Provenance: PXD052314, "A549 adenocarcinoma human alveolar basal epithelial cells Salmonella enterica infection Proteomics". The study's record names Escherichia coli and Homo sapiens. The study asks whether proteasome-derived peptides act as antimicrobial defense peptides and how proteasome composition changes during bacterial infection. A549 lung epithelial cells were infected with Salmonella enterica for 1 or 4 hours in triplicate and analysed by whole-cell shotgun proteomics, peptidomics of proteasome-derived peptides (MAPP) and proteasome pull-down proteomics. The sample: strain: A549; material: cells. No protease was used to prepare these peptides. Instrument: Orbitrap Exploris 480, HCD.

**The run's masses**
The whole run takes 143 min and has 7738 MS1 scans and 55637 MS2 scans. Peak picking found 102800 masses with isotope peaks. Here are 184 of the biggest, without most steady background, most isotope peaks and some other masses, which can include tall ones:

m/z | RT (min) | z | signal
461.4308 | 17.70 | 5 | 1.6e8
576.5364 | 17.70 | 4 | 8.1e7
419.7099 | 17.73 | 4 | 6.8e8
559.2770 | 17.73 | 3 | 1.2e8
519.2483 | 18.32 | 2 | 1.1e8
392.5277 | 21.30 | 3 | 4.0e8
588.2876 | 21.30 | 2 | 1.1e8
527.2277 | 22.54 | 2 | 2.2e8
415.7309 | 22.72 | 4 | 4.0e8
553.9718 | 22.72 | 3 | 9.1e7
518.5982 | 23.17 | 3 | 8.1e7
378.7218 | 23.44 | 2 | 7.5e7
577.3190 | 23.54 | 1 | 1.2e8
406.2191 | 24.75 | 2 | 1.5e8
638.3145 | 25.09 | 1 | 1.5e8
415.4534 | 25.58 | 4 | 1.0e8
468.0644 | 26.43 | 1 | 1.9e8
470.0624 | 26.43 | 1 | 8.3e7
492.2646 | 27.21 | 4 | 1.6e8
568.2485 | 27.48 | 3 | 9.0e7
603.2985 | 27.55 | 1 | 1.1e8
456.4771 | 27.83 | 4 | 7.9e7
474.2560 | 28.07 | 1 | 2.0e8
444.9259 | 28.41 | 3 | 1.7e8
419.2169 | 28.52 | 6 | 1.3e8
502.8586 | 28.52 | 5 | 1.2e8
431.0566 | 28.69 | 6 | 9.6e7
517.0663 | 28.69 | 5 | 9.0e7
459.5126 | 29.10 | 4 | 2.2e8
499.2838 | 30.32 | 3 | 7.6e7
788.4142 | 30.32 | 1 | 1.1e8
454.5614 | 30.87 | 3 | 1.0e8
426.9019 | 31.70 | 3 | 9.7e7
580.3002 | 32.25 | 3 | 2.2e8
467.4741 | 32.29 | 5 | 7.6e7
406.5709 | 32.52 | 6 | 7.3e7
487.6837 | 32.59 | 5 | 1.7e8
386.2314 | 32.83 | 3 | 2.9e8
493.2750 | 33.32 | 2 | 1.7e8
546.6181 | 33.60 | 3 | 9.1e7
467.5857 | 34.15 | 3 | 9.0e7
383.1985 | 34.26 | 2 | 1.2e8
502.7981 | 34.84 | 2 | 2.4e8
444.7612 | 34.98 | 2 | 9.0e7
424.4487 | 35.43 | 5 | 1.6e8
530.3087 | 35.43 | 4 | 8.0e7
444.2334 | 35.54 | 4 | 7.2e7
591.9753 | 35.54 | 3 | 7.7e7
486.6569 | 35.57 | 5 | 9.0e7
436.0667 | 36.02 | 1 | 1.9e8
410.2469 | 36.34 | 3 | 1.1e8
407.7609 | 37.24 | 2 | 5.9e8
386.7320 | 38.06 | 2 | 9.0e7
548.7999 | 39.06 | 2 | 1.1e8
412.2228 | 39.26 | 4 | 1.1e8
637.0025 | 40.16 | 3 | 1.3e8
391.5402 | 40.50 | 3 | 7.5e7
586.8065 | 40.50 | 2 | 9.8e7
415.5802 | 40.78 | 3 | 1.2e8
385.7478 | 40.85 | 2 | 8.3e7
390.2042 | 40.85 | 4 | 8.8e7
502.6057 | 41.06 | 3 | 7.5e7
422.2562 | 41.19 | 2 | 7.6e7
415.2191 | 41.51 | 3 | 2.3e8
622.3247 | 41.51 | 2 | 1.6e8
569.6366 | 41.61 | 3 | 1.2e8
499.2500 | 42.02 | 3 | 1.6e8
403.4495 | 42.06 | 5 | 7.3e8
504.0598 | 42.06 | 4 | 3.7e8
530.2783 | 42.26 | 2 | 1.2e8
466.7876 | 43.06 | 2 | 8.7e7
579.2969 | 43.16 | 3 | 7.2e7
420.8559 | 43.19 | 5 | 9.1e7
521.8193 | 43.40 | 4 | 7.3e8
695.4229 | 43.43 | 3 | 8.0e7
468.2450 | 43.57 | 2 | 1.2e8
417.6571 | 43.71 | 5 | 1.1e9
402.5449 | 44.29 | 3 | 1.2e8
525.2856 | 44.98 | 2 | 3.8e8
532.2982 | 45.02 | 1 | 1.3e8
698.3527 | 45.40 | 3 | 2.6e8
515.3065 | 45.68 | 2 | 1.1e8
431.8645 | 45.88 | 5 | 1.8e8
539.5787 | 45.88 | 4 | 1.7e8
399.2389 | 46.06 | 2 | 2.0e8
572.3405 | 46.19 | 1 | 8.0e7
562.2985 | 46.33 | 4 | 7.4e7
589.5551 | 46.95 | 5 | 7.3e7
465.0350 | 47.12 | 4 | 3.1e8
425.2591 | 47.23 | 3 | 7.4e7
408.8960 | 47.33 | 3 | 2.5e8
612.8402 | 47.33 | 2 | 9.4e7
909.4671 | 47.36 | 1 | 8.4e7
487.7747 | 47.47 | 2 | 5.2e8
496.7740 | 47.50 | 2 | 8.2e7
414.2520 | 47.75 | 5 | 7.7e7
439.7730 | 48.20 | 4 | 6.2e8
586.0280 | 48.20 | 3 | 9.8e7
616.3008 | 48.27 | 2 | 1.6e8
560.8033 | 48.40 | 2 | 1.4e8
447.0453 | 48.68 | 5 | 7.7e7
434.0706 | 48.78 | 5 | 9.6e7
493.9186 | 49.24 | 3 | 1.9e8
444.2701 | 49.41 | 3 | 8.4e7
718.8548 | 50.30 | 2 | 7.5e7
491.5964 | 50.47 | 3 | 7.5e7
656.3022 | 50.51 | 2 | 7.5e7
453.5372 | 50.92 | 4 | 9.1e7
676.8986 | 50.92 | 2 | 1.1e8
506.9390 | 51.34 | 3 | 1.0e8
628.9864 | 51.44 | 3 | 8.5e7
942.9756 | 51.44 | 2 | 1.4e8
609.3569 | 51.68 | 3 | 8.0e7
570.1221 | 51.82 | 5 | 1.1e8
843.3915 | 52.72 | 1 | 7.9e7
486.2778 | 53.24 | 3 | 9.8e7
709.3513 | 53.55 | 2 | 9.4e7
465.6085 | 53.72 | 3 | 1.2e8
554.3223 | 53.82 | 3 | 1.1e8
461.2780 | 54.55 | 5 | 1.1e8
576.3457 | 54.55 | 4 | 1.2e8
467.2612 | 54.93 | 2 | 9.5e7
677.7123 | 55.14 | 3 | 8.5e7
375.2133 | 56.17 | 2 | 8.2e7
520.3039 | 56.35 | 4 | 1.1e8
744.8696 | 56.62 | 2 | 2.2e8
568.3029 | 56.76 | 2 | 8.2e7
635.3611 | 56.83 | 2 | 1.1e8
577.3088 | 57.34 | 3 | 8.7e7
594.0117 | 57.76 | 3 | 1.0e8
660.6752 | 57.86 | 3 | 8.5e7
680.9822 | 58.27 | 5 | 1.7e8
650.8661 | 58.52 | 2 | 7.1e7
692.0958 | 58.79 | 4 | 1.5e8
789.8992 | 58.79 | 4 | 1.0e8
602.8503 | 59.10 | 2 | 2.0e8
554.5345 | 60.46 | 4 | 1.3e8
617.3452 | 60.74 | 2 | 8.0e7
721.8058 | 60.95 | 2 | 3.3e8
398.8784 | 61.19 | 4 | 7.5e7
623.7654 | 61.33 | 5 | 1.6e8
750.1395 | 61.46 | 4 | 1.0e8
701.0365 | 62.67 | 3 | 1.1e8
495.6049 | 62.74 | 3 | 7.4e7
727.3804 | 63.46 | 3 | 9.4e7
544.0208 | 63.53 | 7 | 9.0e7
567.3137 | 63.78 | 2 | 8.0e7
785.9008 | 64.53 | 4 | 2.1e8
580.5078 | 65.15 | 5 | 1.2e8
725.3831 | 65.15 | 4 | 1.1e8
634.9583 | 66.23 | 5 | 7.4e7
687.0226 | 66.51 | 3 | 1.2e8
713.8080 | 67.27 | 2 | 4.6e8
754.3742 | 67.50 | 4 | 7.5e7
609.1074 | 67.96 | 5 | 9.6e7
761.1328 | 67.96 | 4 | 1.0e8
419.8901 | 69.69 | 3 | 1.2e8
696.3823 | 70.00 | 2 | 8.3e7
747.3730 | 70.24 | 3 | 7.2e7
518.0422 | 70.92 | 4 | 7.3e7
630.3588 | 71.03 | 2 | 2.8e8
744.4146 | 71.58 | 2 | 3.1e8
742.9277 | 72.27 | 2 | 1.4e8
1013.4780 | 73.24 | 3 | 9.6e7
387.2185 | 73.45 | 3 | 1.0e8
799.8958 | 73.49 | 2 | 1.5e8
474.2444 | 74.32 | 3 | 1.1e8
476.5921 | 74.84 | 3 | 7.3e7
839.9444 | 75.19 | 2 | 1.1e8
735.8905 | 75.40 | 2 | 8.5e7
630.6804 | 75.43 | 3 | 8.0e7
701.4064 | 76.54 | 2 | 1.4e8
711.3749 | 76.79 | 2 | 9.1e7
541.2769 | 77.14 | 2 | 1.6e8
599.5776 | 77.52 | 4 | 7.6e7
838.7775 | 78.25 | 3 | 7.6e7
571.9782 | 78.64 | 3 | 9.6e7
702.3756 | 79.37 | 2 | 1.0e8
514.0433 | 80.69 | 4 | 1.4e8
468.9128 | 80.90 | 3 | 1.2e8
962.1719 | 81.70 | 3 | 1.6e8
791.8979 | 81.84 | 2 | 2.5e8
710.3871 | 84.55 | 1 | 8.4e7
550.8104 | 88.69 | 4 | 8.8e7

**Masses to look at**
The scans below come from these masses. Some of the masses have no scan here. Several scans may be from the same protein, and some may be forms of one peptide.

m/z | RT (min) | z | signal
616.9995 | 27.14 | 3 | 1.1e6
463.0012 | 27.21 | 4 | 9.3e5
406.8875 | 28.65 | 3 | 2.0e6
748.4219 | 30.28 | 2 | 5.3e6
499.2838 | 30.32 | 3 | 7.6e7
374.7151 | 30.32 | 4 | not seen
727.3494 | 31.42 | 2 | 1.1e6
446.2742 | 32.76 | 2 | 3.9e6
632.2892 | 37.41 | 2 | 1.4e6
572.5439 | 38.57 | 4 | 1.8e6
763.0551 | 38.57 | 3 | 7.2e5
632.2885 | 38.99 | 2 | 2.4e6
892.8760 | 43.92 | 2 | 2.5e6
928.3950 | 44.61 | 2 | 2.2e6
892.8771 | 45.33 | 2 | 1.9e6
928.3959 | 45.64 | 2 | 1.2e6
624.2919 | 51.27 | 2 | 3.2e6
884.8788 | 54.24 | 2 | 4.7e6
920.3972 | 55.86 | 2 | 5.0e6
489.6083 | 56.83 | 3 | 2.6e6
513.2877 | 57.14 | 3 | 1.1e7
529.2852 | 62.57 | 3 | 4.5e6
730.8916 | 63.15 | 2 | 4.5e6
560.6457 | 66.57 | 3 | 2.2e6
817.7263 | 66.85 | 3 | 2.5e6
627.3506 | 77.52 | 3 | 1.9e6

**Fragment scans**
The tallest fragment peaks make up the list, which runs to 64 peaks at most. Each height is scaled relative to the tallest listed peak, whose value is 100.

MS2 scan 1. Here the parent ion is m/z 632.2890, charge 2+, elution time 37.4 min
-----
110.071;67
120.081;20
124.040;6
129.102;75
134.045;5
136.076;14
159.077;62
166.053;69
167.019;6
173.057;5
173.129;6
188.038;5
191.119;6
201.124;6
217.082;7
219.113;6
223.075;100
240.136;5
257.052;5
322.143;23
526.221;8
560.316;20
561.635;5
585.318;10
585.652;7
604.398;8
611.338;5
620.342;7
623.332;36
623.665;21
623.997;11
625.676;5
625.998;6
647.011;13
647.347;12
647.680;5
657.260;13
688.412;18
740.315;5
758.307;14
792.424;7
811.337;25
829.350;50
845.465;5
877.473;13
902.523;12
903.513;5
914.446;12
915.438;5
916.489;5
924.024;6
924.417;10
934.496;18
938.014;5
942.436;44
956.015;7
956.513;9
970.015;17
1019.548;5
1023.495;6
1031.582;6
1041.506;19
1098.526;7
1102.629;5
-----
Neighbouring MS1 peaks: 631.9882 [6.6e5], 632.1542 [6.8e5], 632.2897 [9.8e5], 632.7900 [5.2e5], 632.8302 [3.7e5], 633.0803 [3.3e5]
Peak assignments:
m/z 166.053: y1
m/z 223.075: y2
m/z 322.143: y3
m/z 159.077: b2
m/z 526.221: b5
m/z 657.260: b6
m/z 758.307: b7
m/z 829.350: b8
m/z 942.436: b9
m/z 1041.506: b10
m/z 1098.526: b11
m/z 811.337: b8-18
m/z 924.417: b9-18
m/z 1023.495: b10-18
m/z 914.446: a9
m/z 110.071: imm H
Assignment: GTETHMTAIVGM(+15.99)
Confidence in the match: confident, 99%
Close rivals: none close

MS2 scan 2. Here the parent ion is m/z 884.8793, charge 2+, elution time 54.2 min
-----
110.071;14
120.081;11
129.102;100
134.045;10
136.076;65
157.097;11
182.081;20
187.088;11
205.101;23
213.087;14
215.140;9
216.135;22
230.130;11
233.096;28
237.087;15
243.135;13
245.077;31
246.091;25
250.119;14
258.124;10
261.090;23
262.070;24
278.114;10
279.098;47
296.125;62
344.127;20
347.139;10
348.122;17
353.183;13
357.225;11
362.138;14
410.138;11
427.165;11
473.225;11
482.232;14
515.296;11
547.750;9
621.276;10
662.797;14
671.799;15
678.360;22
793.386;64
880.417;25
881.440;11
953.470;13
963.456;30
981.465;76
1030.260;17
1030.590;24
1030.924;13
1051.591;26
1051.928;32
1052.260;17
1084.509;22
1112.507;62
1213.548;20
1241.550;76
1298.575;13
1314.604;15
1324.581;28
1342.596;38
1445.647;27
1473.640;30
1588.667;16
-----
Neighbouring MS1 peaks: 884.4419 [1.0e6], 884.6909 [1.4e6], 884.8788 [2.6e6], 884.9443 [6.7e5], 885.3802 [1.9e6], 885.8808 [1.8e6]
Peak assignments:
m/z 182.081: y1
m/z 296.125: y2
m/z 427.165: y3
m/z 357.225: b3
m/z 515.296: b5
m/z 678.360: b6
m/z 793.386: b7
m/z 880.417: b8
m/z 981.465: b9
m/z 1112.507: b10
m/z 1241.550: b11
m/z 621.276: b11^2+
m/z 1342.596: b12
m/z 671.799: b12^2+
m/z 1473.640: b13
m/z 278.114: y2-18
m/z 279.098: y2-17
m/z 410.138: y3-17
m/z 963.456: b9-18
m/z 482.232: b9-18^2+
m/z 547.750: b10-18^2+
m/z 1324.581: b12-18
m/z 662.797: b12-18^2+
m/z 953.470: a9
m/z 1084.509: a10
m/z 1213.548: a11
m/z 1314.604: a12
m/z 1445.647: a13
m/z 205.101: int(TM-28)
m/z 233.096: int(TM)
m/z 246.091: int(MN)
m/z 261.090: int(ME)
m/z 344.127: int(TME-18)
m/z 347.139: int(TMN)
m/z 362.138: int(TME)
m/z 136.076: imm Y
Assignment: SLRSAYDSTMETMNY
Confidence in the match: confident, 99%
Close rivals: none close

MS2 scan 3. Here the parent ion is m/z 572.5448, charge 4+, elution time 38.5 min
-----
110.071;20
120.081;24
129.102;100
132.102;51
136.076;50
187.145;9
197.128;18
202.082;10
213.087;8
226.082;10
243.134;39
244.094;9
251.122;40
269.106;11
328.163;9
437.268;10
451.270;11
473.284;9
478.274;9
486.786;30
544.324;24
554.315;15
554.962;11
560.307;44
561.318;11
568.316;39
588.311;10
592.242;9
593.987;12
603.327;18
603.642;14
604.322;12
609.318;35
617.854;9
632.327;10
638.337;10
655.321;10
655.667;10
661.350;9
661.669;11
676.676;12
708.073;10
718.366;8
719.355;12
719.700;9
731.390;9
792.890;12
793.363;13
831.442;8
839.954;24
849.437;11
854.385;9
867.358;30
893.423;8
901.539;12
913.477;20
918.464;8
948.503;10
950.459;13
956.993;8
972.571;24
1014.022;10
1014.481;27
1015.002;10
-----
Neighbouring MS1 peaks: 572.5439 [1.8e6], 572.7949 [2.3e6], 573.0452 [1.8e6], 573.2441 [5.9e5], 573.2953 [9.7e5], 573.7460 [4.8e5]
Peak assignments:
m/z 132.102: y1
m/z 901.539: b8
m/z 451.270: b8^2+
m/z 972.571: b9
m/z 486.786: b9^2+
m/z 568.316: b10^2+
m/z 617.854: b11^2+
m/z 839.954: b16^2+
m/z 560.307: b16^3+
m/z 913.477: b17^2+
m/z 609.318: b17^3+
m/z 956.993: b18^2+
m/z 638.337: b18^3+
m/z 1014.022: b19^2+
m/z 719.355: b20^3+
m/z 243.134: y2-18
m/z 1014.481: y19-18^2+
m/z 544.324: b4-17
m/z 478.274: b9-17^2+
m/z 831.442: b16-17^2+
m/z 202.082: int(SN)
m/z 226.082: int(NE-18)
m/z 244.094: int(NE)
m/z 136.076: imm Y
Assignment: KLYRPGSVAYVSRSGGM(+15.99)SNEL
Confidence in the match: fairly confident, 90%
Close rivals: none close

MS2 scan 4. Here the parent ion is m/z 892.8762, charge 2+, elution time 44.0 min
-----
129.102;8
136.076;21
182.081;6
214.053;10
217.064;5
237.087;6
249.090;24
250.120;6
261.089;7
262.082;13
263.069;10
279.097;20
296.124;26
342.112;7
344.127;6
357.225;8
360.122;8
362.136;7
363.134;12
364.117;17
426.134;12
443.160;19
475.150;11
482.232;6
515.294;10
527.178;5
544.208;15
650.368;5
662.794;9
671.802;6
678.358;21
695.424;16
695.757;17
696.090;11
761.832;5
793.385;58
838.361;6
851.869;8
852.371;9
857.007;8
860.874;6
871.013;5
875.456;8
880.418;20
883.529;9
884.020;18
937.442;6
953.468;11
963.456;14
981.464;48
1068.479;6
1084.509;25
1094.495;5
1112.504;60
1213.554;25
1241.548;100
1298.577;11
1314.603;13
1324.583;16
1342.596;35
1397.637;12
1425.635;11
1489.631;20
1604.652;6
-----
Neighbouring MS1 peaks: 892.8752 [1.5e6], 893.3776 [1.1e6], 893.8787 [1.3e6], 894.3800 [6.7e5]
Relative to scan 2, the neutral mass is about 15.99 Da heavier. Shared peaks include that scan's b8, b9, b10, b11, b12, b12^2+, y1 and y2. Shifted by that mass: that scan's b13 to 1489.631, y3 to 443.160.
Peak assignments:
m/z 182.081: y1
m/z 296.124: y2
m/z 443.160: y3
m/z 544.208: y4
m/z 357.225: b3
m/z 515.294: b5
m/z 678.358: b6
m/z 793.385: b7
m/z 880.418: b8
m/z 981.464: b9
m/z 1112.504: b10
m/z 1241.548: b11
m/z 1342.596: b12
m/z 671.802: b12^2+
m/z 1489.631: b13
m/z 279.097: y2-17
m/z 426.134: y3-17
m/z 527.178: y4-17
m/z 963.456: b9-18
m/z 482.232: b9-18^2+
m/z 1094.495: b10-18
m/z 1324.583: b12-18
m/z 662.794: b12-18^2+
m/z 1425.635: b13-64
m/z 953.468: a9
m/z 1084.509: a10
m/z 1213.554: a11
m/z 1314.603: a12
m/z 860.874: p-64^2+
m/z 249.090: int(TM(+15.99))
m/z 261.089: int(ME)
m/z 344.127: int(TME-18)
m/z 362.136: int(TME)
m/z 363.134: int(TM(+15.99)N)
m/z 136.076: imm Y
Assignment: SLRSAYDSTMETM(+15.99)NY
Confidence in the match: confident, 99%
Close rivals: none close

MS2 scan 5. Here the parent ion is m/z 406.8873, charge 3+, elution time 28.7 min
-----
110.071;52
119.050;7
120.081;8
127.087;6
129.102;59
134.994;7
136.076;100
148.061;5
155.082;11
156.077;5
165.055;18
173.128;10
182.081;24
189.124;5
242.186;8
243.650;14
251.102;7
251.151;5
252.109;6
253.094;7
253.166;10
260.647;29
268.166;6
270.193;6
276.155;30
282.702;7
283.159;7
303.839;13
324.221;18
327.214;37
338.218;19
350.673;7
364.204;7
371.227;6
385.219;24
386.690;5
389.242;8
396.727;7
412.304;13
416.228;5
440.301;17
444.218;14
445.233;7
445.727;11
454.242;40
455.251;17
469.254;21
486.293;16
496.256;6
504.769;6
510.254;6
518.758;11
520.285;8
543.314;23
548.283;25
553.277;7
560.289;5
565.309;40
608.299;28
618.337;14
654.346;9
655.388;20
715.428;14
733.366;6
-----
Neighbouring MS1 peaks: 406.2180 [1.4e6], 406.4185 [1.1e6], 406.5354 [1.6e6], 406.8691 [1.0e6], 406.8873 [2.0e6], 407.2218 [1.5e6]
Peak assignments:
m/z 148.061: y1
m/z 276.155: y2
m/z 389.242: y3
m/z 486.293: y4
m/z 243.650: y4^2+
m/z 543.314: y5
m/z 270.193: b2
m/z 385.219: b3
m/z 548.283: b4
m/z 733.366: b6
m/z 371.227: y3-18
m/z 654.346: y6-17
m/z 253.166: b2-17
m/z 127.087: b2-17^2+
m/z 520.285: a4
m/z 268.166: int(GPL)
m/z 136.076: imm Y
Assignment: IRDYQGPLKE
Confidence in the match: confident, 99%
Close rivals: none close

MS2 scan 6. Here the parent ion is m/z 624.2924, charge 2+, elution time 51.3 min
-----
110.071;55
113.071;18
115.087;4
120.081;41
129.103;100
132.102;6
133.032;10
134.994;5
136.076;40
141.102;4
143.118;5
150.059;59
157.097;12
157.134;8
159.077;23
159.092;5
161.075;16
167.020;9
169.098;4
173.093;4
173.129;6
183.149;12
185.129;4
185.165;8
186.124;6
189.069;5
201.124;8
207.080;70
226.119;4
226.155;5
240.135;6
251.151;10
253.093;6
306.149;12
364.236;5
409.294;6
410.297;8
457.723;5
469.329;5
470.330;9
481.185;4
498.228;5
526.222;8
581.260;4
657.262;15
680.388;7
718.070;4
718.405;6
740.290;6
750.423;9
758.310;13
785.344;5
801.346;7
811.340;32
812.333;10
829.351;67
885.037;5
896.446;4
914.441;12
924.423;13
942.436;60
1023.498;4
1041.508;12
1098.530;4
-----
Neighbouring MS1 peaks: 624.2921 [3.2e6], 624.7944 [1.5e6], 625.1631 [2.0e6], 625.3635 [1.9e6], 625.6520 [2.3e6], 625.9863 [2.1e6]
Against scan 1, this peptide measures about 15.99 Da lighter. Recurring here: that scan's b2, b5, b6, b7, b8, b9, b10 and b11. Moved by the same mass: scan 1's y1 to 150.059, y2 to 207.080, y3 to 306.149.
Peak assignments:
m/z 150.059: y1
m/z 207.080: y2
m/z 306.149: y3
m/z 159.077: b2
m/z 526.222: b5
m/z 657.262: b6
m/z 758.310: b7
m/z 829.351: b8
m/z 942.436: b9
m/z 1041.508: b10
m/z 1098.530: b11
m/z 189.069: y2-18
m/z 811.340: b8-18
m/z 924.423: b9-18
m/z 1023.498: b10-18
m/z 498.228: a5
m/z 914.441: a9
m/z 129.103: int(VG-28)
m/z 157.097: int(VG)
m/z 157.134: int(AI-28)
m/z 173.093: int(TA)
m/z 185.129: int(AI)
m/z 110.071: imm H
Assignment: GTETHMTAIVGM
Confidence in the match: confident, 99%
Close rivals: none close

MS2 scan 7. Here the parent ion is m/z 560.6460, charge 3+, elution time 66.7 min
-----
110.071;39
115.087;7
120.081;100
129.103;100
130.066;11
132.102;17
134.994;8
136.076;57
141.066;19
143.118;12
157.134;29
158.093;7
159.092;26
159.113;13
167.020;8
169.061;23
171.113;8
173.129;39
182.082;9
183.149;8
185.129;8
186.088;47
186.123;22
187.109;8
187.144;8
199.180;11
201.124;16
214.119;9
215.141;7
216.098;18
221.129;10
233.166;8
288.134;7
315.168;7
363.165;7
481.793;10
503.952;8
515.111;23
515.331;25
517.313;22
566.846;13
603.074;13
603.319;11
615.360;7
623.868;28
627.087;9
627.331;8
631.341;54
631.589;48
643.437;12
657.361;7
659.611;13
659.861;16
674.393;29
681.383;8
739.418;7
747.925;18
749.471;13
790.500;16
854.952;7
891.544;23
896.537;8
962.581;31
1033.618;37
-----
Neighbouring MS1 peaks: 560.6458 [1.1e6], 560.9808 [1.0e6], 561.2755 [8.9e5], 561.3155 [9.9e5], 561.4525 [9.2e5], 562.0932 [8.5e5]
Peak assignments:
m/z 515.331: y5
m/z 790.500: y7
m/z 891.544: y8
m/z 962.581: y9
m/z 481.793: y9^2+
m/z 1033.618: y10
m/z 517.313: y10^2+
m/z 566.846: y11^2+
m/z 623.868: y12^2+
m/z 674.393: y13^2+
m/z 747.925: y14^2+
m/z 186.088: b2
m/z 615.360: y12-17^2+
m/z 739.418: y14-17^2+
m/z 169.061: b2-17
m/z 158.093: a2
m/z 315.168: int(TNV)
m/z 363.165: int(NFT)
m/z 120.081: imm F
Assignment: ANFTNVAATFKGIVRA
Confidence in the match: confident, 99%
Close rivals: none close

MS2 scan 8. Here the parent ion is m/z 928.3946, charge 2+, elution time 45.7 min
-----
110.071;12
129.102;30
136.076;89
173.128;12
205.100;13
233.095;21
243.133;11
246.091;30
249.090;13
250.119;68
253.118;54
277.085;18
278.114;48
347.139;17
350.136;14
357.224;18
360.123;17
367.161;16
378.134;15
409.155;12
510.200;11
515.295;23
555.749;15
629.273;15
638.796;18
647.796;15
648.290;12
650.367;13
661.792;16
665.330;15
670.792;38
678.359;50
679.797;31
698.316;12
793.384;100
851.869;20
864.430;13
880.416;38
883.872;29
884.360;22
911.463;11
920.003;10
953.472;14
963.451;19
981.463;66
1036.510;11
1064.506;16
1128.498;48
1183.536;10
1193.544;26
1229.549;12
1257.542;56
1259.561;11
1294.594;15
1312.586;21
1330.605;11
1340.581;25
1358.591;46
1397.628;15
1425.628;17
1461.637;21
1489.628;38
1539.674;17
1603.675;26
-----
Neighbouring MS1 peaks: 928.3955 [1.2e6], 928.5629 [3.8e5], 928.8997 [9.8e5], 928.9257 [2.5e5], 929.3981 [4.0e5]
Relative to scan 4, this peptide measures about 71.04 Da heavier. Recurring here: that scan's b3, b5, b6, b7, b8, b9 and b13. Moved by the same mass: scan 4's y1 to 253.118 (y2 here), y2 to 367.161 (y3 here).
Peak assignments:
m/z 253.118: y2
m/z 367.161: y3
m/z 357.224: b3
m/z 515.295: b5
m/z 678.359: b6
m/z 793.384: b7
m/z 880.416: b8
m/z 981.463: b9
m/z 1128.498: b10
m/z 1257.542: b11
m/z 629.273: b11^2+
m/z 1358.591: b12
m/z 679.797: b12^2+
m/z 1489.628: b13
m/z 1603.675: b14
m/z 883.872: b15^2+
m/z 350.136: y3-17
m/z 963.451: b9-18
m/z 1064.506: b10-64
m/z 555.749: b10-18^2+
m/z 1193.544: b11-64
m/z 1294.594: b12-64
m/z 1340.581: b12-18
m/z 670.792: b12-18^2+
m/z 1425.628: b13-64
m/z 1539.674: b14-64
m/z 173.128: a2
m/z 650.367: a6
m/z 953.472: a9
m/z 1229.549: a11
m/z 1461.637: a13
m/z 205.100: int(TM-28)
m/z 233.095: int(TM)
m/z 246.091: int(MN)
m/z 249.090: int(TM(+15.99))
m/z 250.119: int(NY-28)
m/z 277.085: int(M(+15.99)E)
m/z 278.114: int(NY)
m/z 347.139: int(TMN)
m/z 360.123: int(TM(+15.99)E-18)
m/z 378.134: int(TM(+15.99)E)
m/z 409.155: int(MNY)
m/z 510.200: int(TMNY)
m/z 136.076: imm Y
Assignment: SLRSAYDSTM(+15.99)ETMNYA
Confidence in the match: confident, 99%
Close rivals: none close

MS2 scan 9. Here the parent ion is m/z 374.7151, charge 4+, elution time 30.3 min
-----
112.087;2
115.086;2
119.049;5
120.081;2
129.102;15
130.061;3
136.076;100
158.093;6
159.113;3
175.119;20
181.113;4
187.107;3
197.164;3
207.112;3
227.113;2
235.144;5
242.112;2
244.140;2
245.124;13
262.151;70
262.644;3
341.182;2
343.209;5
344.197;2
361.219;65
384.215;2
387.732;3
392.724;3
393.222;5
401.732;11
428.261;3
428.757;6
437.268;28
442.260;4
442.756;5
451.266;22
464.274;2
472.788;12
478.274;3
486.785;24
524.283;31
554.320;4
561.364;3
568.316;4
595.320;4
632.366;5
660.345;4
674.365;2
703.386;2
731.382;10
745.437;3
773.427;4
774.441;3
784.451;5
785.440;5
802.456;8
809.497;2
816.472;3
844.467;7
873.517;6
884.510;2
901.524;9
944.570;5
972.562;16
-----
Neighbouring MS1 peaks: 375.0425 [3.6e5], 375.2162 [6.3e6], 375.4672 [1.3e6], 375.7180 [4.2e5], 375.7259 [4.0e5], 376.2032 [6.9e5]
Relative to scan 3, this peptide measures about 791.32 Da lighter. Recurring here: scan 3's b8, b8^2+, b9, b9^2+ and b10^2+.
Peak assignments:
m/z 175.119: y1
m/z 262.151: y2
m/z 361.219: y3
m/z 181.113: y3^2+
m/z 524.283: y4
m/z 262.644: y4^2+
m/z 595.320: y5
m/z 802.456: b7
m/z 401.732: b7^2+
m/z 901.524: b8
m/z 451.266: b8^2+
m/z 972.562: b9
m/z 486.785: b9^2+
m/z 568.316: b10^2+
m/z 158.093: y1-17
m/z 244.140: y2-18
m/z 245.124: y2-17
m/z 343.209: y3-18
m/z 344.197: y3-17
m/z 784.451: b7-18
m/z 392.724: b7-18^2+
m/z 393.222: b7-17^2+
m/z 442.260: b8-18^2+
m/z 442.756: b8-17^2+
m/z 478.274: b9-17^2+
m/z 944.570: a9
m/z 159.113: int(SV-28)
m/z 187.107: int(SV)
m/z 242.112: int(PGS)
m/z 341.182: int(PGSV)
m/z 112.087: imm R-17
m/z 136.076: imm Y
Assignment: KLYRPGSVAYVSR
Confidence in the match: confident, 99%
Close rivals: none close

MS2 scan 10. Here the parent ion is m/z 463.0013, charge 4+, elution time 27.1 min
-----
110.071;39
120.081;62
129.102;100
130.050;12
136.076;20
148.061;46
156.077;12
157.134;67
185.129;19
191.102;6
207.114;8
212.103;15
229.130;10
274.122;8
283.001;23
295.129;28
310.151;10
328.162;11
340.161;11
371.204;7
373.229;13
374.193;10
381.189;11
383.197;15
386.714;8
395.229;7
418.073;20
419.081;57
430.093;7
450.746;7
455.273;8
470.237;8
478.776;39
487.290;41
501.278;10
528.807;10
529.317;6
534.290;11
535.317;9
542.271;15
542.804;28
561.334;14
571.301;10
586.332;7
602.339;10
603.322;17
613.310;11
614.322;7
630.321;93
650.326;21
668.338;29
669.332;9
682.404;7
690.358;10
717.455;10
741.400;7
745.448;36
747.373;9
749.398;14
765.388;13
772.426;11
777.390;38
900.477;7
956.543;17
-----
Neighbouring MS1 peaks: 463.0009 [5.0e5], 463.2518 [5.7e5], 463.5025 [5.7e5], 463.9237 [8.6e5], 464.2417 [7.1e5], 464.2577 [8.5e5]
Peak assignments:
m/z 191.102: y2
m/z 328.162: y3
m/z 470.237: y5
m/z 668.338: y7
m/z 765.388: y8
m/z 383.197: y8^2+
m/z 185.129: b2
m/z 745.448: b7
m/z 373.229: b7^2+
m/z 956.543: b9
m/z 478.776: b9^2+
m/z 542.804: b10^2+
m/z 310.151: y3-18
m/z 381.189: y4-18
m/z 650.326: y7-18
m/z 747.373: y8-18
m/z 374.193: y8-18^2+
m/z 534.290: b10-17^2+
m/z 157.134: a2
m/z 717.455: a7
m/z 340.161: int(PNQ)
m/z 110.071: imm H
Assignment: ALGHRPIPNQPPTAAHTA
Confidence in the match: confident, 99%
Close rivals: none close

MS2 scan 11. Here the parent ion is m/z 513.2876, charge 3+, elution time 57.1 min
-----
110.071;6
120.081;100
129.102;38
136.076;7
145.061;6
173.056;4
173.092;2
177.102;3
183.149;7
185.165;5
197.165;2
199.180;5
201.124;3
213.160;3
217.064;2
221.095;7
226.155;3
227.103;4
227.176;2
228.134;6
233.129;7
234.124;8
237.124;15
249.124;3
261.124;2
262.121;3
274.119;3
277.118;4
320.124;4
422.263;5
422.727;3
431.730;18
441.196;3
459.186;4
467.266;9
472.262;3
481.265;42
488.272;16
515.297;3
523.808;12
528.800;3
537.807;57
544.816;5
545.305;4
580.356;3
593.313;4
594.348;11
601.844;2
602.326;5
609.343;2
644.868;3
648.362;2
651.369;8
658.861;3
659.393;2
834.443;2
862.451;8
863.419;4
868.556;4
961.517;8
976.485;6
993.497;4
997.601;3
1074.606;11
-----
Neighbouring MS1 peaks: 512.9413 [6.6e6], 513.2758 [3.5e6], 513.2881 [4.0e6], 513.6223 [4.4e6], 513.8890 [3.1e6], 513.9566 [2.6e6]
Peak assignments:
m/z 237.124: y2
m/z 422.263: b3
m/z 648.362: b5
m/z 862.451: b7
m/z 431.730: b7^2+
m/z 961.517: b8
m/z 481.265: b8^2+
m/z 1074.606: b9
m/z 537.807: b9^2+
m/z 594.348: b10^2+
m/z 651.369: b11^2+
m/z 422.727: b7-18^2+
m/z 472.262: b8-18^2+
m/z 528.800: b9-18^2+
m/z 185.165: int(VL-28)
m/z 199.180: int(LI-28)
m/z 213.160: int(VL)
m/z 227.103: int(PE)
m/z 227.176: int(LI)
m/z 228.134: int(IN)
m/z 234.124: int(NF-28)
m/z 262.121: int(NF)
m/z 441.196: int(PEVD)
m/z 110.071: imm H
m/z 120.081: imm F
Assignment: RKHPEVDVLINFA
Confidence in the match: confident, 99%
Close rivals: none close

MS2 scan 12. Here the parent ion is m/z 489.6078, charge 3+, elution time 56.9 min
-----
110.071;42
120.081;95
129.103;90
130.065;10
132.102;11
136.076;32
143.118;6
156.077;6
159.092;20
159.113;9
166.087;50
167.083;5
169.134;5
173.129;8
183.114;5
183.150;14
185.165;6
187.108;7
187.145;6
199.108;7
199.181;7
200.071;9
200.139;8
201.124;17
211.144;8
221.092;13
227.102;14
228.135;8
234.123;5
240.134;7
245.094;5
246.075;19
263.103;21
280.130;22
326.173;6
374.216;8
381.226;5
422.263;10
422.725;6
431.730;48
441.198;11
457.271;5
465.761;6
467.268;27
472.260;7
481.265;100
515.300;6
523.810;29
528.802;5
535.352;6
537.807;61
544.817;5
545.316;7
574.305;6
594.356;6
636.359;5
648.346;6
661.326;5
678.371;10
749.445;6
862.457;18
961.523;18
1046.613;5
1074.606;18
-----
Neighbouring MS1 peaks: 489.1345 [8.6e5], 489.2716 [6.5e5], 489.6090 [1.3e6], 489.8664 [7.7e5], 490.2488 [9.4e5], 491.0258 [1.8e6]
Compared with scan 11, this peptide measures about 71.04 Da lighter. Shared peaks include scan 11's b3, b7, b7^2+, b8, b8^2+, b9 and b9^2+. Shifted by that mass: scan 11's y2 to 166.087 (y1 here).
Peak assignments:
m/z 166.087: y1
m/z 280.130: y2
m/z 422.263: b3
m/z 374.216: b6^2+
m/z 862.457: b7
m/z 431.730: b7^2+
m/z 961.523: b8
m/z 481.265: b8^2+
m/z 1074.606: b9
m/z 537.807: b9^2+
m/z 263.103: y2-17
m/z 422.725: b7-18^2+
m/z 472.260: b8-18^2+
m/z 528.802: b9-18^2+
m/z 1046.613: a9
m/z 199.108: int(PE-28)
m/z 200.139: int(IN-28)
m/z 227.102: int(PE)
m/z 228.135: int(IN)
m/z 326.173: int(PEV)
m/z 441.198: int(PEVD)
m/z 110.071: imm H
m/z 120.081: imm F
Assignment: RKHPEVDVLINF
Confidence in the match: confident, 98%
Close rivals: none close

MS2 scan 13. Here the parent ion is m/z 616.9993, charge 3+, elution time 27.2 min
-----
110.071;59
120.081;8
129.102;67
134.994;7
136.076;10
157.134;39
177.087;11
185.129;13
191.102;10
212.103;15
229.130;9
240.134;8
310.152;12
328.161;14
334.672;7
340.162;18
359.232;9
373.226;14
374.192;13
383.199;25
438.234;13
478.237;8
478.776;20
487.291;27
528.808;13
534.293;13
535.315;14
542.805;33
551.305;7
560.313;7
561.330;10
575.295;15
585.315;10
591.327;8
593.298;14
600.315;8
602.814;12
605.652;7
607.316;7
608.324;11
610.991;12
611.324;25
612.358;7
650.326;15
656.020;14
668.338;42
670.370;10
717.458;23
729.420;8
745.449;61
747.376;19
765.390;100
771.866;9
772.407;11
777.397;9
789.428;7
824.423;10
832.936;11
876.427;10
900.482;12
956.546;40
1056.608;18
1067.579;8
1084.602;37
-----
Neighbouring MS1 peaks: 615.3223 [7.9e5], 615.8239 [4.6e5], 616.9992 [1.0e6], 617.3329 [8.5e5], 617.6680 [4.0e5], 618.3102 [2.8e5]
Same neutral mass as scan 10, at another charge and at about the same time. Shared peaks include that scan's b9, b9^2+, b10^2+, y2, y3, y7, y8 and y8^2+.
Peak assignments:
m/z 191.102: y2
m/z 328.161: y3
m/z 668.338: y7
m/z 334.672: y7^2+
m/z 765.390: y8
m/z 383.199: y8^2+
m/z 832.936: y16^2+
m/z 185.129: b2
m/z 535.315: b5
m/z 745.449: b7
m/z 373.226: b7^2+
m/z 956.546: b9
m/z 478.776: b9^2+
m/z 1084.602: b10
m/z 542.805: b10^2+
m/z 591.327: b11^2+
m/z 310.152: y3-18
m/z 650.326: y7-18
m/z 747.376: y8-18
m/z 374.192: y8-18^2+
m/z 876.427: y9-17
m/z 600.315: y12-18^2+
m/z 824.423: y16-17^2+
m/z 1067.579: b10-17
m/z 534.293: b10-17^2+
m/z 157.134: a2
m/z 717.458: a7
m/z 1056.608: a10
m/z 610.991: p-18^3+
m/z 611.324: p-17^3+
m/z 212.103: int(PN)
m/z 340.162: int(PNQ)
m/z 438.234: int(PPTAA)
m/z 575.295: int(PPTAAH)
m/z 110.071: imm H
Assignment: ALGHRPIPNQPPTAAHTA
Confidence in the match: fairly confident, 90%
Close rivals: none close

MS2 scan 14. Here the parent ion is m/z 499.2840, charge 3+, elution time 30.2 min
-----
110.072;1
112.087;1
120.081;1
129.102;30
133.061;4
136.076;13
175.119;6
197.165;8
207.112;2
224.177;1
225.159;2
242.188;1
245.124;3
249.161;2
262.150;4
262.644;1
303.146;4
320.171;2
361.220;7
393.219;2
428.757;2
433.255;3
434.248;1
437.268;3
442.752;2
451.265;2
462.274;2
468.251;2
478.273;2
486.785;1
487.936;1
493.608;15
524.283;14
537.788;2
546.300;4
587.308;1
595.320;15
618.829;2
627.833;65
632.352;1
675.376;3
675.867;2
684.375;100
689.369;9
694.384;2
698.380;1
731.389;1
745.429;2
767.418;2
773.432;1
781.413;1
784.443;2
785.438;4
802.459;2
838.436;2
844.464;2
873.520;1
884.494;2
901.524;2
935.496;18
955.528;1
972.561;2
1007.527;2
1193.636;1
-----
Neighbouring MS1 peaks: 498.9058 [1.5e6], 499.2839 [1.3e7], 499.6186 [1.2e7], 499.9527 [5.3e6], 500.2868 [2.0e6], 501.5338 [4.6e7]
Same neutral mass as scan 9, in a different charge state and at about the same time. Shared peaks include scan 9's b9, b9^2+, y1, y2, y3, y4, y4^2+ and y5.
Peak assignments:
m/z 175.119: y1
m/z 262.150: y2
m/z 361.220: y3
m/z 524.283: y4
m/z 262.644: y4^2+
m/z 595.320: y5
m/z 694.384: y6
m/z 781.413: y7
m/z 838.436: y8
m/z 935.496: y9
m/z 468.251: y9^2+
m/z 546.300: y10^2+
m/z 627.833: y11^2+
m/z 684.375: y12^2+
m/z 242.188: b2
m/z 802.459: b7
m/z 901.524: b8
m/z 451.265: b8^2+
m/z 972.561: b9
m/z 486.785: b9^2+
m/z 245.124: y2-17
m/z 537.788: y10-17^2+
m/z 618.829: y11-18^2+
m/z 675.376: y12-18^2+
m/z 675.867: y12-17^2+
m/z 224.177: b2-18
m/z 225.159: b2-17
m/z 784.443: b7-18
m/z 785.438: b7-17
m/z 393.219: b7-17^2+
m/z 884.494: b8-17
m/z 442.752: b8-17^2+
m/z 955.528: b9-17
m/z 478.273: b9-17^2+
m/z 493.608: p-17^3+
m/z 320.171: int(YR)
m/z 433.255: int(LYR)
m/z 112.087: imm R-17
m/z 136.076: imm Y
Assignment: KLYRPGSVAYVSR
Confidence in the match: confident, 99%
Close rivals: none close

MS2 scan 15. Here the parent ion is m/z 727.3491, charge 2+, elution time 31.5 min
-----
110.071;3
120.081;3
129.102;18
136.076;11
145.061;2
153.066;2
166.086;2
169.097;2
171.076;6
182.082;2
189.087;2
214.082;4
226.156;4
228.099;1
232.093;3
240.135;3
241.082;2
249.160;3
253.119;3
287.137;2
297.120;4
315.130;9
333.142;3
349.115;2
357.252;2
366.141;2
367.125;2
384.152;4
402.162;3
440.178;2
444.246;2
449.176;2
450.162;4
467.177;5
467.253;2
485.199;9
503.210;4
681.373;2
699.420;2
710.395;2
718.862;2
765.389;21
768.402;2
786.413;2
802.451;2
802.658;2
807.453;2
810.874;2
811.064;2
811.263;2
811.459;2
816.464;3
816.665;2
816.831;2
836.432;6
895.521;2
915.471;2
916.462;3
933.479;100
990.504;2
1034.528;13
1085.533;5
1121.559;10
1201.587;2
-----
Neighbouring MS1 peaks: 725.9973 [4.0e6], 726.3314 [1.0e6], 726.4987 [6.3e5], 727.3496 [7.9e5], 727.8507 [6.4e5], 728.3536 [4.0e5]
Peak assignments:
m/z 166.086: y1
m/z 253.119: y2
m/z 765.389: y7
m/z 836.432: y8
m/z 933.479: y9
m/z 1034.528: y10
m/z 1121.559: y11
m/z 145.061: b2
m/z 232.093: b3
m/z 333.142: b4
m/z 1201.587: b13
m/z 915.471: y9-18
m/z 916.462: y9-17
m/z 214.082: b3-18
m/z 315.130: b4-18
m/z 402.162: b5-18
m/z 503.210: b6-18
m/z 169.097: int(PA)
m/z 171.076: int(ST-18)
m/z 189.087: int(ST)
m/z 120.081: imm F
Assignment: SGSTSTPAPSRTASF
Confidence in the match: confident, 99%
Close rivals: none close

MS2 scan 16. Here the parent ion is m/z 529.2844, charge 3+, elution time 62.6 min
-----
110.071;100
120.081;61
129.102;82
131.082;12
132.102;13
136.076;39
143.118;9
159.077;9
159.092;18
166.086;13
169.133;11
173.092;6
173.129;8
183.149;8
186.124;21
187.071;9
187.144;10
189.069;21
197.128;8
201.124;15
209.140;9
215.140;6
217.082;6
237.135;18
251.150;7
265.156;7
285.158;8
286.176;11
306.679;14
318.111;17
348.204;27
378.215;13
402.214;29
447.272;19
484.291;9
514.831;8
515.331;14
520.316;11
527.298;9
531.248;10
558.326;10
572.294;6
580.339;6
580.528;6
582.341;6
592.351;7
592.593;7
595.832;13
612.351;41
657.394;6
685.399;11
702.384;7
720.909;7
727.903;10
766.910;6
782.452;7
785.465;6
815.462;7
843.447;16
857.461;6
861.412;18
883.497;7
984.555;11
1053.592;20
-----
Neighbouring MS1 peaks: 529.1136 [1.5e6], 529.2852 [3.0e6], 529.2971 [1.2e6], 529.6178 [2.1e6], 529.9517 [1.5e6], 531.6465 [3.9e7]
Peak assignments:
m/z 166.086: y1
m/z 265.156: y2
m/z 402.214: y3
m/z 612.351: y5
m/z 306.679: y5^2+
m/z 782.452: y7
m/z 883.497: y8
m/z 984.555: y9
m/z 727.903: y14^2+
m/z 189.069: b2
m/z 318.111: b3
m/z 861.412: b9
m/z 348.204: int(PIH)
m/z 447.272: int(PIHV)
m/z 110.071: imm H
m/z 120.081: imm F
Assignment: MGEVGKTTGIPIHVF
Confidence in the match: confident, 99%
Close rivals: none close

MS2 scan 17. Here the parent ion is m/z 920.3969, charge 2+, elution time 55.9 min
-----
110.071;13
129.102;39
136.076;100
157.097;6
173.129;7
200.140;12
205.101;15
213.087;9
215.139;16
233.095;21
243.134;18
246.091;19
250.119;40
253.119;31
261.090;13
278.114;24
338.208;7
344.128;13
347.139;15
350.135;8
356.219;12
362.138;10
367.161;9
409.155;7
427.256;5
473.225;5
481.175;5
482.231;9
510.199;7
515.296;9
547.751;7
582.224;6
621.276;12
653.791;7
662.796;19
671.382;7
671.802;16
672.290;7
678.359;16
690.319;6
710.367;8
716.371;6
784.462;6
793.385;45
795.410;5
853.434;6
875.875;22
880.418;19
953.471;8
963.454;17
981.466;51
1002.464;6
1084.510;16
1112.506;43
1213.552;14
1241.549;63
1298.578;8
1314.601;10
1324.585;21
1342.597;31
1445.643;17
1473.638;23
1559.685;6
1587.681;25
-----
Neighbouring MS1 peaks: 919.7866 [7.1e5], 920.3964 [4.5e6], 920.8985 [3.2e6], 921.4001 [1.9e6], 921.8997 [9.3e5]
Against scan 8, the neutral mass is about 16.00 Da lighter. Recurring here: that scan's b5, b6, b7, b8, b9, y2 and y3. Shifted by that mass, divided by the ion's charge: that scan's b10 to 1112.506, b11 to 1241.549, b11^2+ to 621.276, b12 to 1342.597, b12^2+ to 671.802.
Peak assignments:
m/z 253.119: y2
m/z 367.161: y3
m/z 515.296: b5
m/z 678.359: b6
m/z 793.385: b7
m/z 880.418: b8
m/z 981.466: b9
m/z 1112.506: b10
m/z 1241.549: b11
m/z 621.276: b11^2+
m/z 1342.597: b12
m/z 671.802: b12^2+
m/z 1473.638: b13
m/z 1587.681: b14
m/z 875.875: b15^2+
m/z 350.135: y3-17
m/z 481.175: y4-17
m/z 582.224: y5-17
m/z 963.454: b9-18
m/z 482.231: b9-18^2+
m/z 547.751: b10-18^2+
m/z 1324.585: b12-18
m/z 662.796: b12-18^2+
m/z 173.129: a2
m/z 953.471: a9
m/z 1084.510: a10
m/z 1213.552: a11
m/z 1314.601: a12
m/z 1445.643: a13
m/z 1559.685: a14
m/z 205.101: int(TM-28)
m/z 233.095: int(TM)
m/z 246.091: int(MN)
m/z 250.119: int(NY-28)
m/z 261.090: int(ME)
m/z 278.114: int(NY)
m/z 344.128: int(TME-18)
m/z 347.139: int(TMN)
m/z 362.138: int(TME)
m/z 409.155: int(MNY)
m/z 510.199: int(TMNY)
m/z 136.076: imm Y
Assignment: SLRSAYDSTMETMNYA
Confidence in the match: confident, 99%
Close rivals: none close

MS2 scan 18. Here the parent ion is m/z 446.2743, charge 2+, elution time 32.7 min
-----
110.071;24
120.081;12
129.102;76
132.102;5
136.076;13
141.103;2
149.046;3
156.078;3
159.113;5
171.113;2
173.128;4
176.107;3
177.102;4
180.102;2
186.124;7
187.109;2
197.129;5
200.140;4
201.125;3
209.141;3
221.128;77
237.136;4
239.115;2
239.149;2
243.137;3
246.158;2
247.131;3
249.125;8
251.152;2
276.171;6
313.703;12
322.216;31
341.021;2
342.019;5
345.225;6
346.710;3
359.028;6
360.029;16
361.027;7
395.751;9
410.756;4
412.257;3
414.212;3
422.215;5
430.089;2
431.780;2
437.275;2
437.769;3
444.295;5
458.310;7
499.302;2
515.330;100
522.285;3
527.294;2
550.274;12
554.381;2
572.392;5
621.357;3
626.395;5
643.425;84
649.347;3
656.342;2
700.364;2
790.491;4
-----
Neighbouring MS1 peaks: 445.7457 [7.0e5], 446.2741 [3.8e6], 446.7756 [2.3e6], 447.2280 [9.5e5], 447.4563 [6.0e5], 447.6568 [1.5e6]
Peak assignments:
m/z 246.158: y2
m/z 345.225: y3
m/z 458.310: y4
m/z 515.330: y5
m/z 643.425: y6
m/z 322.216: y6^2+
m/z 790.491: y7
m/z 395.751: y7^2+
m/z 249.125: b2
m/z 626.395: y6-17
m/z 313.703: y6-17^2+
m/z 221.128: a2
m/z 437.275: p-18^2+
m/z 171.113: int(GI)
m/z 186.124: int(KG)
m/z 276.171: int(FK)
m/z 120.081: imm F
Assignment: TFKGIVRA
Confidence in the match: confident, 99%
Close rivals: none close

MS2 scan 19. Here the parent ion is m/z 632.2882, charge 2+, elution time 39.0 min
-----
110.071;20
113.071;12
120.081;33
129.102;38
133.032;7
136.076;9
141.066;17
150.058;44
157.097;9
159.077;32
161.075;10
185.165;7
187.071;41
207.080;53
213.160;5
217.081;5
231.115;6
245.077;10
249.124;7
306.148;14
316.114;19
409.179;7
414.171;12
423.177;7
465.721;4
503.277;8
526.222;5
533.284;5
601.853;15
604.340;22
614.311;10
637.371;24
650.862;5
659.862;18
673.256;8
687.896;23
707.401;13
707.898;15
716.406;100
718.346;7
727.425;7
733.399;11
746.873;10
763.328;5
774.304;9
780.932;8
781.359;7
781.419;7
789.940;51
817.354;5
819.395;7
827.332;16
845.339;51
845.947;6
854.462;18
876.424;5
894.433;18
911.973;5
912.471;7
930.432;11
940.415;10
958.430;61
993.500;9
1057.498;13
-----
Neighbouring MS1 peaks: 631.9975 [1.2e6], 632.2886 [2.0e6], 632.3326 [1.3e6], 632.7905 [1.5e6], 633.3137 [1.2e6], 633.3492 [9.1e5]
Compared with scan 6, this peptide measures about 15.99 Da heavier. Recurring here: that scan's b2, b5, y1, y2 and y3. Shifted by that mass: that scan's b6 to 673.256, b7 to 774.304, b8 to 845.339, b9 to 958.430, b10 to 1057.498.
Peak assignments:
m/z 150.058: y1
m/z 207.080: y2
m/z 306.148: y3
m/z 159.077: b2
m/z 526.222: b5
m/z 673.256: b6
m/z 774.304: b7
m/z 845.339: b8
m/z 423.177: b8^2+
m/z 958.430: b9
m/z 1057.498: b10
m/z 141.066: b2-18
m/z 827.332: b8-18
m/z 414.171: b8-18^2+
m/z 894.433: b9-64
m/z 940.415: b9-18
m/z 993.500: b10-64
m/z 817.354: a8
m/z 930.432: a9
m/z 110.071: imm H
Assignment: GTETHM(+15.99)TAIVGM
Confidence in the match: confident, 99%
Close rivals: none close

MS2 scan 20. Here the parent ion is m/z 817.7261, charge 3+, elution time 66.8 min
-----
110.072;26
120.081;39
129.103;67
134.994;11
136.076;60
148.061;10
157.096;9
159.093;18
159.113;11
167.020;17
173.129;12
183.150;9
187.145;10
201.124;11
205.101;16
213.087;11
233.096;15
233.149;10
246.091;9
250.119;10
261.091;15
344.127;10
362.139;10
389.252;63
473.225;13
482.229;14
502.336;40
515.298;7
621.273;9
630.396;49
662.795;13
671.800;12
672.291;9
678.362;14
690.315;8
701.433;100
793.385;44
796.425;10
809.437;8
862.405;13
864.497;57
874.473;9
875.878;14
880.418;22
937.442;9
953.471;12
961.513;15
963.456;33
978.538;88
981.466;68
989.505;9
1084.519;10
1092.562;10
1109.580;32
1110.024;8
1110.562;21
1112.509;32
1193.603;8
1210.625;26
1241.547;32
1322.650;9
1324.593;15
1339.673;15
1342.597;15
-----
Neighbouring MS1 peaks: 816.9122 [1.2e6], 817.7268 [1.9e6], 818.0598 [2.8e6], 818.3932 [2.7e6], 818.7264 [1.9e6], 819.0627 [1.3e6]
Against scan 17, this peptide measures about 611.38 Da heavier. Shared peaks include scan 17's b8, b9, b10, b11, b11^2+, b12, b12^2+ and b15^2+. Moved by the same mass: scan 17's y2 to 864.497 (y7 here), y3 to 978.538 (y8 here).
Peak assignments:
m/z 233.149: y2
m/z 389.252: y3
m/z 502.336: y4
m/z 630.396: y5
m/z 701.433: y6
m/z 864.497: y7
m/z 978.538: y8
m/z 1109.580: y9
m/z 1210.625: y10
m/z 1339.673: y11
m/z 201.124: b2
m/z 515.298: b5
m/z 678.362: b6
m/z 793.385: b7
m/z 880.418: b8
m/z 981.466: b9
m/z 1112.509: b10
m/z 1241.547: b11
m/z 621.273: b11^2+
m/z 1342.597: b12
m/z 671.800: b12^2+
m/z 875.878: b15^2+
m/z 1110.024: b19^2+
m/z 961.513: y8-17
m/z 1092.562: y9-17
m/z 1193.603: y10-17
m/z 1322.650: y11-17
m/z 862.405: b8-18
m/z 963.456: b9-18
m/z 482.229: b9-18^2+
m/z 1324.593: b12-18
m/z 662.795: b12-18^2+
m/z 173.129: a2
m/z 953.471: a9
m/z 1084.519: a10
m/z 205.101: int(TM-28)
m/z 233.096: int(TM)
m/z 246.091: int(MN)
m/z 261.091: int(ME)
m/z 344.127: int(TME-18)
m/z 362.139: int(TME)
m/z 136.076: imm Y
Assignment: SLRSAYDSTMETMNYAQIRTI
Confidence in the match: confident, 99%
Close rivals: none close

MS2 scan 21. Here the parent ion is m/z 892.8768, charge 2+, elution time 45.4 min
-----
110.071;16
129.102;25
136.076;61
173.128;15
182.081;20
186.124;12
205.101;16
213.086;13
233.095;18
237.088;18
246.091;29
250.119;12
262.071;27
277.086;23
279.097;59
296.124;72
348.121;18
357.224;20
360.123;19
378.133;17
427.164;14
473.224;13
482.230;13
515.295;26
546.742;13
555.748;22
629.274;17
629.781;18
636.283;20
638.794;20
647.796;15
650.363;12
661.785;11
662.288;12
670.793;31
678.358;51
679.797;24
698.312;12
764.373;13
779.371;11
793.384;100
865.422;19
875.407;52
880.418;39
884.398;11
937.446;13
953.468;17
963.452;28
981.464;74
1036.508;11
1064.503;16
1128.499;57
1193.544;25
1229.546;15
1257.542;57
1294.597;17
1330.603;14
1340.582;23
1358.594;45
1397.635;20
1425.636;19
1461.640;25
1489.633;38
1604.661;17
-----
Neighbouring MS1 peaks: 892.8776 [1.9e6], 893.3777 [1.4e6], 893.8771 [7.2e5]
Same precursor as scan 4. A modification may sit on another residue here, which would move the fragments between the two sites. Shared peaks include scan 4's b5, b6, b7, b8, b9, b13, y1 and y2.
Peak assignments:
m/z 182.081: y1
m/z 296.124: y2
m/z 427.164: y3
m/z 357.224: b3
m/z 515.295: b5
m/z 678.358: b6
m/z 793.384: b7
m/z 880.418: b8
m/z 981.464: b9
m/z 1128.499: b10
m/z 1257.542: b11
m/z 629.274: b11^2+
m/z 1358.594: b12
m/z 679.797: b12^2+
m/z 1489.633: b13
m/z 279.097: y2-17
m/z 963.452: b9-18
m/z 482.230: b9-18^2+
m/z 1064.503: b10-64
m/z 555.748: b10-18^2+
m/z 1193.544: b11-64
m/z 1294.597: b12-64
m/z 1340.582: b12-18
m/z 670.793: b12-18^2+
m/z 1425.636: b13-64
m/z 173.128: a2
m/z 650.363: a6
m/z 953.468: a9
m/z 1229.546: a11
m/z 1330.603: a12
m/z 1461.640: a13
m/z 205.101: int(TM-28)
m/z 233.095: int(TM)
m/z 246.091: int(MN)
m/z 277.086: int(M(+15.99)E)
m/z 360.123: int(TM(+15.99)E-18)
m/z 378.133: int(TM(+15.99)E)
m/z 136.076: imm Y
m/z 629.781: b11^2+ 13C
Assignment: SLRSAYDSTM(+15.99)ETMNY
Confidence in the match: confident, 99%
Close rivals: none close

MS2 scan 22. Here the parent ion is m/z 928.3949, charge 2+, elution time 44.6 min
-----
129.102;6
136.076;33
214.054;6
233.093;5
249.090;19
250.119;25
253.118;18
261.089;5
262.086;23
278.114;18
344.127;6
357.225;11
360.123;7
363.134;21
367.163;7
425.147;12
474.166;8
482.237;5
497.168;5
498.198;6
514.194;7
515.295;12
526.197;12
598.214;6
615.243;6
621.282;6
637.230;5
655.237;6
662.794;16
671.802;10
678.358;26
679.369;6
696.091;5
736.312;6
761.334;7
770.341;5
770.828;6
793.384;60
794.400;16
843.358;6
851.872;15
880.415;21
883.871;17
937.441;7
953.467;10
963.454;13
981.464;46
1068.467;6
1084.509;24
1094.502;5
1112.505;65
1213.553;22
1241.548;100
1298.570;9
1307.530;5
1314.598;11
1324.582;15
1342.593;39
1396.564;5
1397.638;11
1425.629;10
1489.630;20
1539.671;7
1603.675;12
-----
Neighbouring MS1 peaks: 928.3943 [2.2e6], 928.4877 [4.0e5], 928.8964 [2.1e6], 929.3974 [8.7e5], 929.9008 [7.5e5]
The same precursor as scan 8. A modification may sit on another residue here, which would move the fragments between the two sites. The peaks in common include that scan's b7, b8, b9, b13, b14, b15^2+, y2 and y3.
Peak assignments:
m/z 253.118: y2
m/z 367.163: y3
m/z 514.194: y4
m/z 615.243: y5
m/z 357.225: b3
m/z 515.295: b5
m/z 678.358: b6
m/z 793.384: b7
m/z 880.415: b8
m/z 981.464: b9
m/z 1112.505: b10
m/z 1241.548: b11
m/z 621.282: b11^2+
m/z 1342.593: b12
m/z 671.802: b12^2+
m/z 1489.630: b13
m/z 1603.675: b14
m/z 883.871: b15^2+
m/z 497.168: y4-17
m/z 598.214: y5-17
m/z 963.454: b9-18
m/z 1094.502: b10-18
m/z 1324.582: b12-18
m/z 662.794: b12-18^2+
m/z 1425.629: b13-64
m/z 736.312: b13-18^2+
m/z 1539.671: b14-64
m/z 953.467: a9
m/z 1084.509: a10
m/z 1213.553: a11
m/z 1314.598: a12
m/z 249.090: int(TM(+15.99))
m/z 250.119: int(NY-28)
m/z 261.089: int(ME)
m/z 262.086: int(M(+15.99)N)
m/z 278.114: int(NY)
m/z 363.134: int(TM(+15.99)N)
m/z 425.147: int(M(+15.99)NY)
m/z 526.197: int(TM(+15.99)NY)
m/z 136.076: imm Y
Assignment: SLRSAYDSTMETM(+15.99)NYA
Confidence in the match: confident, 99%
Close rivals: none close

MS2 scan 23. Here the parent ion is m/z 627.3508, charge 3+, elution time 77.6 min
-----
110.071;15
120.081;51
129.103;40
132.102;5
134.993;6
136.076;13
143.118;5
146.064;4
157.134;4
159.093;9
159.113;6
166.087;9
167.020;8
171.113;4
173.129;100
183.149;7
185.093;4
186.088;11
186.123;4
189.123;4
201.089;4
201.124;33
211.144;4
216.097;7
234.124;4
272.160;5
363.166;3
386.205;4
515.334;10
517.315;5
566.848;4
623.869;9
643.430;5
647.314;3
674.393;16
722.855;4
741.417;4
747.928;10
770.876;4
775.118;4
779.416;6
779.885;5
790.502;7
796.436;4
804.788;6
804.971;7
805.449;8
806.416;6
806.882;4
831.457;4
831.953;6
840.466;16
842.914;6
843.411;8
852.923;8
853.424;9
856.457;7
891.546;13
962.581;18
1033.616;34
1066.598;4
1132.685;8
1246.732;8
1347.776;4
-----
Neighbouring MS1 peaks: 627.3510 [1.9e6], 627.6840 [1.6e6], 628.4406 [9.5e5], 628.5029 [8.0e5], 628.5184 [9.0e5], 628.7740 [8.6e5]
Compared with scan 7, this peptide measures about 200.11 Da heavier. Recurring here: scan 7's y8, y9, y10, y10^2+, y11^2+, y12^2+, y13^2+ and y14^2+. Shifted by that mass: scan 7's b2 to 386.205 (b4 here).
Peak assignments:
m/z 515.334: y5
m/z 643.430: y6
m/z 790.502: y7
m/z 891.546: y8
m/z 962.581: y9
m/z 1033.616: y10
m/z 517.315: y10^2+
m/z 1132.685: y11
m/z 566.848: y11^2+
m/z 1246.732: y12
m/z 623.869: y12^2+
m/z 1347.776: y13
m/z 674.393: y13^2+
m/z 747.928: y14^2+
m/z 840.466: y16^2+
m/z 201.124: b2
m/z 272.160: b3
m/z 386.205: b4
m/z 796.436: y15-17^2+
m/z 831.457: y16-18^2+
m/z 831.953: y16-17^2+
m/z 173.129: a2
m/z 143.118: int(VA-28)
m/z 171.113: int(VA)
m/z 186.088: int(AN)
m/z 186.123: int(KG)
m/z 216.097: int(TN)
m/z 363.166: int(NFT)
m/z 120.081: imm F
Assignment: SIANFTNVAATFKGIVRA
Confidence in the match: confident, 99%
Close rivals: none close

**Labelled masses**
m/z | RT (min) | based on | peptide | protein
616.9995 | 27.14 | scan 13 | ALGHRPIPNQPPTAAHTA | ACLY
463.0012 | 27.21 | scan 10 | ALGHRPIPNQPPTAAHTA | ACLY
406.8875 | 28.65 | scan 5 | IRDYQGPLKE | ACLY
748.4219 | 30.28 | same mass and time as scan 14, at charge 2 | KLYRPGSVAYVSR | ACLY
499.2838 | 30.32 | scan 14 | KLYRPGSVAYVSR | ACLY
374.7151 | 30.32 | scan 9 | KLYRPGSVAYVSR | ACLY
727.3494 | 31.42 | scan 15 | SGSTSTPAPSRTASF | ACLY
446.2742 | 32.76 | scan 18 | TFKGIVRA | ACLY
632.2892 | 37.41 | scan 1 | GTETHMTAIVGM(+15.99) | ACLY
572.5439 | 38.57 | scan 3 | KLYRPGSVAYVSRSGGM(+15.99)SNEL | ACLY
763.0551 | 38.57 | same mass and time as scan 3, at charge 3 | KLYRPGSVAYVSRSGGM(+15.99)SNEL | ACLY
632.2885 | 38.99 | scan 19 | GTETHM(+15.99)TAIVGM | ACLY
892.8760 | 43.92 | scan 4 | SLRSAYDSTMETM(+15.99)NY | ACLY
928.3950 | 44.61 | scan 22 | SLRSAYDSTMETM(+15.99)NYA | ACLY
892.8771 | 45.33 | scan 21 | SLRSAYDSTM(+15.99)ETMNY | ACLY
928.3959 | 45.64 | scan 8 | SLRSAYDSTM(+15.99)ETMNYA | ACLY
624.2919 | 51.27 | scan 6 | GTETHMTAIVGM | ACLY
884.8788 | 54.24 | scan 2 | SLRSAYDSTMETMNY | ACLY
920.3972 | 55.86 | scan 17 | SLRSAYDSTMETMNYA | ACLY
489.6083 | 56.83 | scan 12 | RKHPEVDVLINF | ACLY
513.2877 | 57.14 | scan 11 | RKHPEVDVLINFA | ACLY
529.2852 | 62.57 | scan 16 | MGEVGKTTGIPIHVF | ACLY
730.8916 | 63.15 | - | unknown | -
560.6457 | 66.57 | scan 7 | ANFTNVAATFKGIVRA | ACLY
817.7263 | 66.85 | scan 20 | SLRSAYDSTMETMNYAQIRTI | ACLY
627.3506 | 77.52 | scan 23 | SIANFTNVAATFKGIVRA | ACLY

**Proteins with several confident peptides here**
- Scans 1, 2, 3, 4, 5, 6, 7, 8, 9, 10, 11, 12, 13, 14, 15, 16, 17, 18, 19, 20, 21, 22 and 23: 15 peptides of ATP-citrate synthase (ACLY, P53396). These scans cover residues 343-370, 391-435, 442-456, 561-594 and 650-670 of its 1101 residues.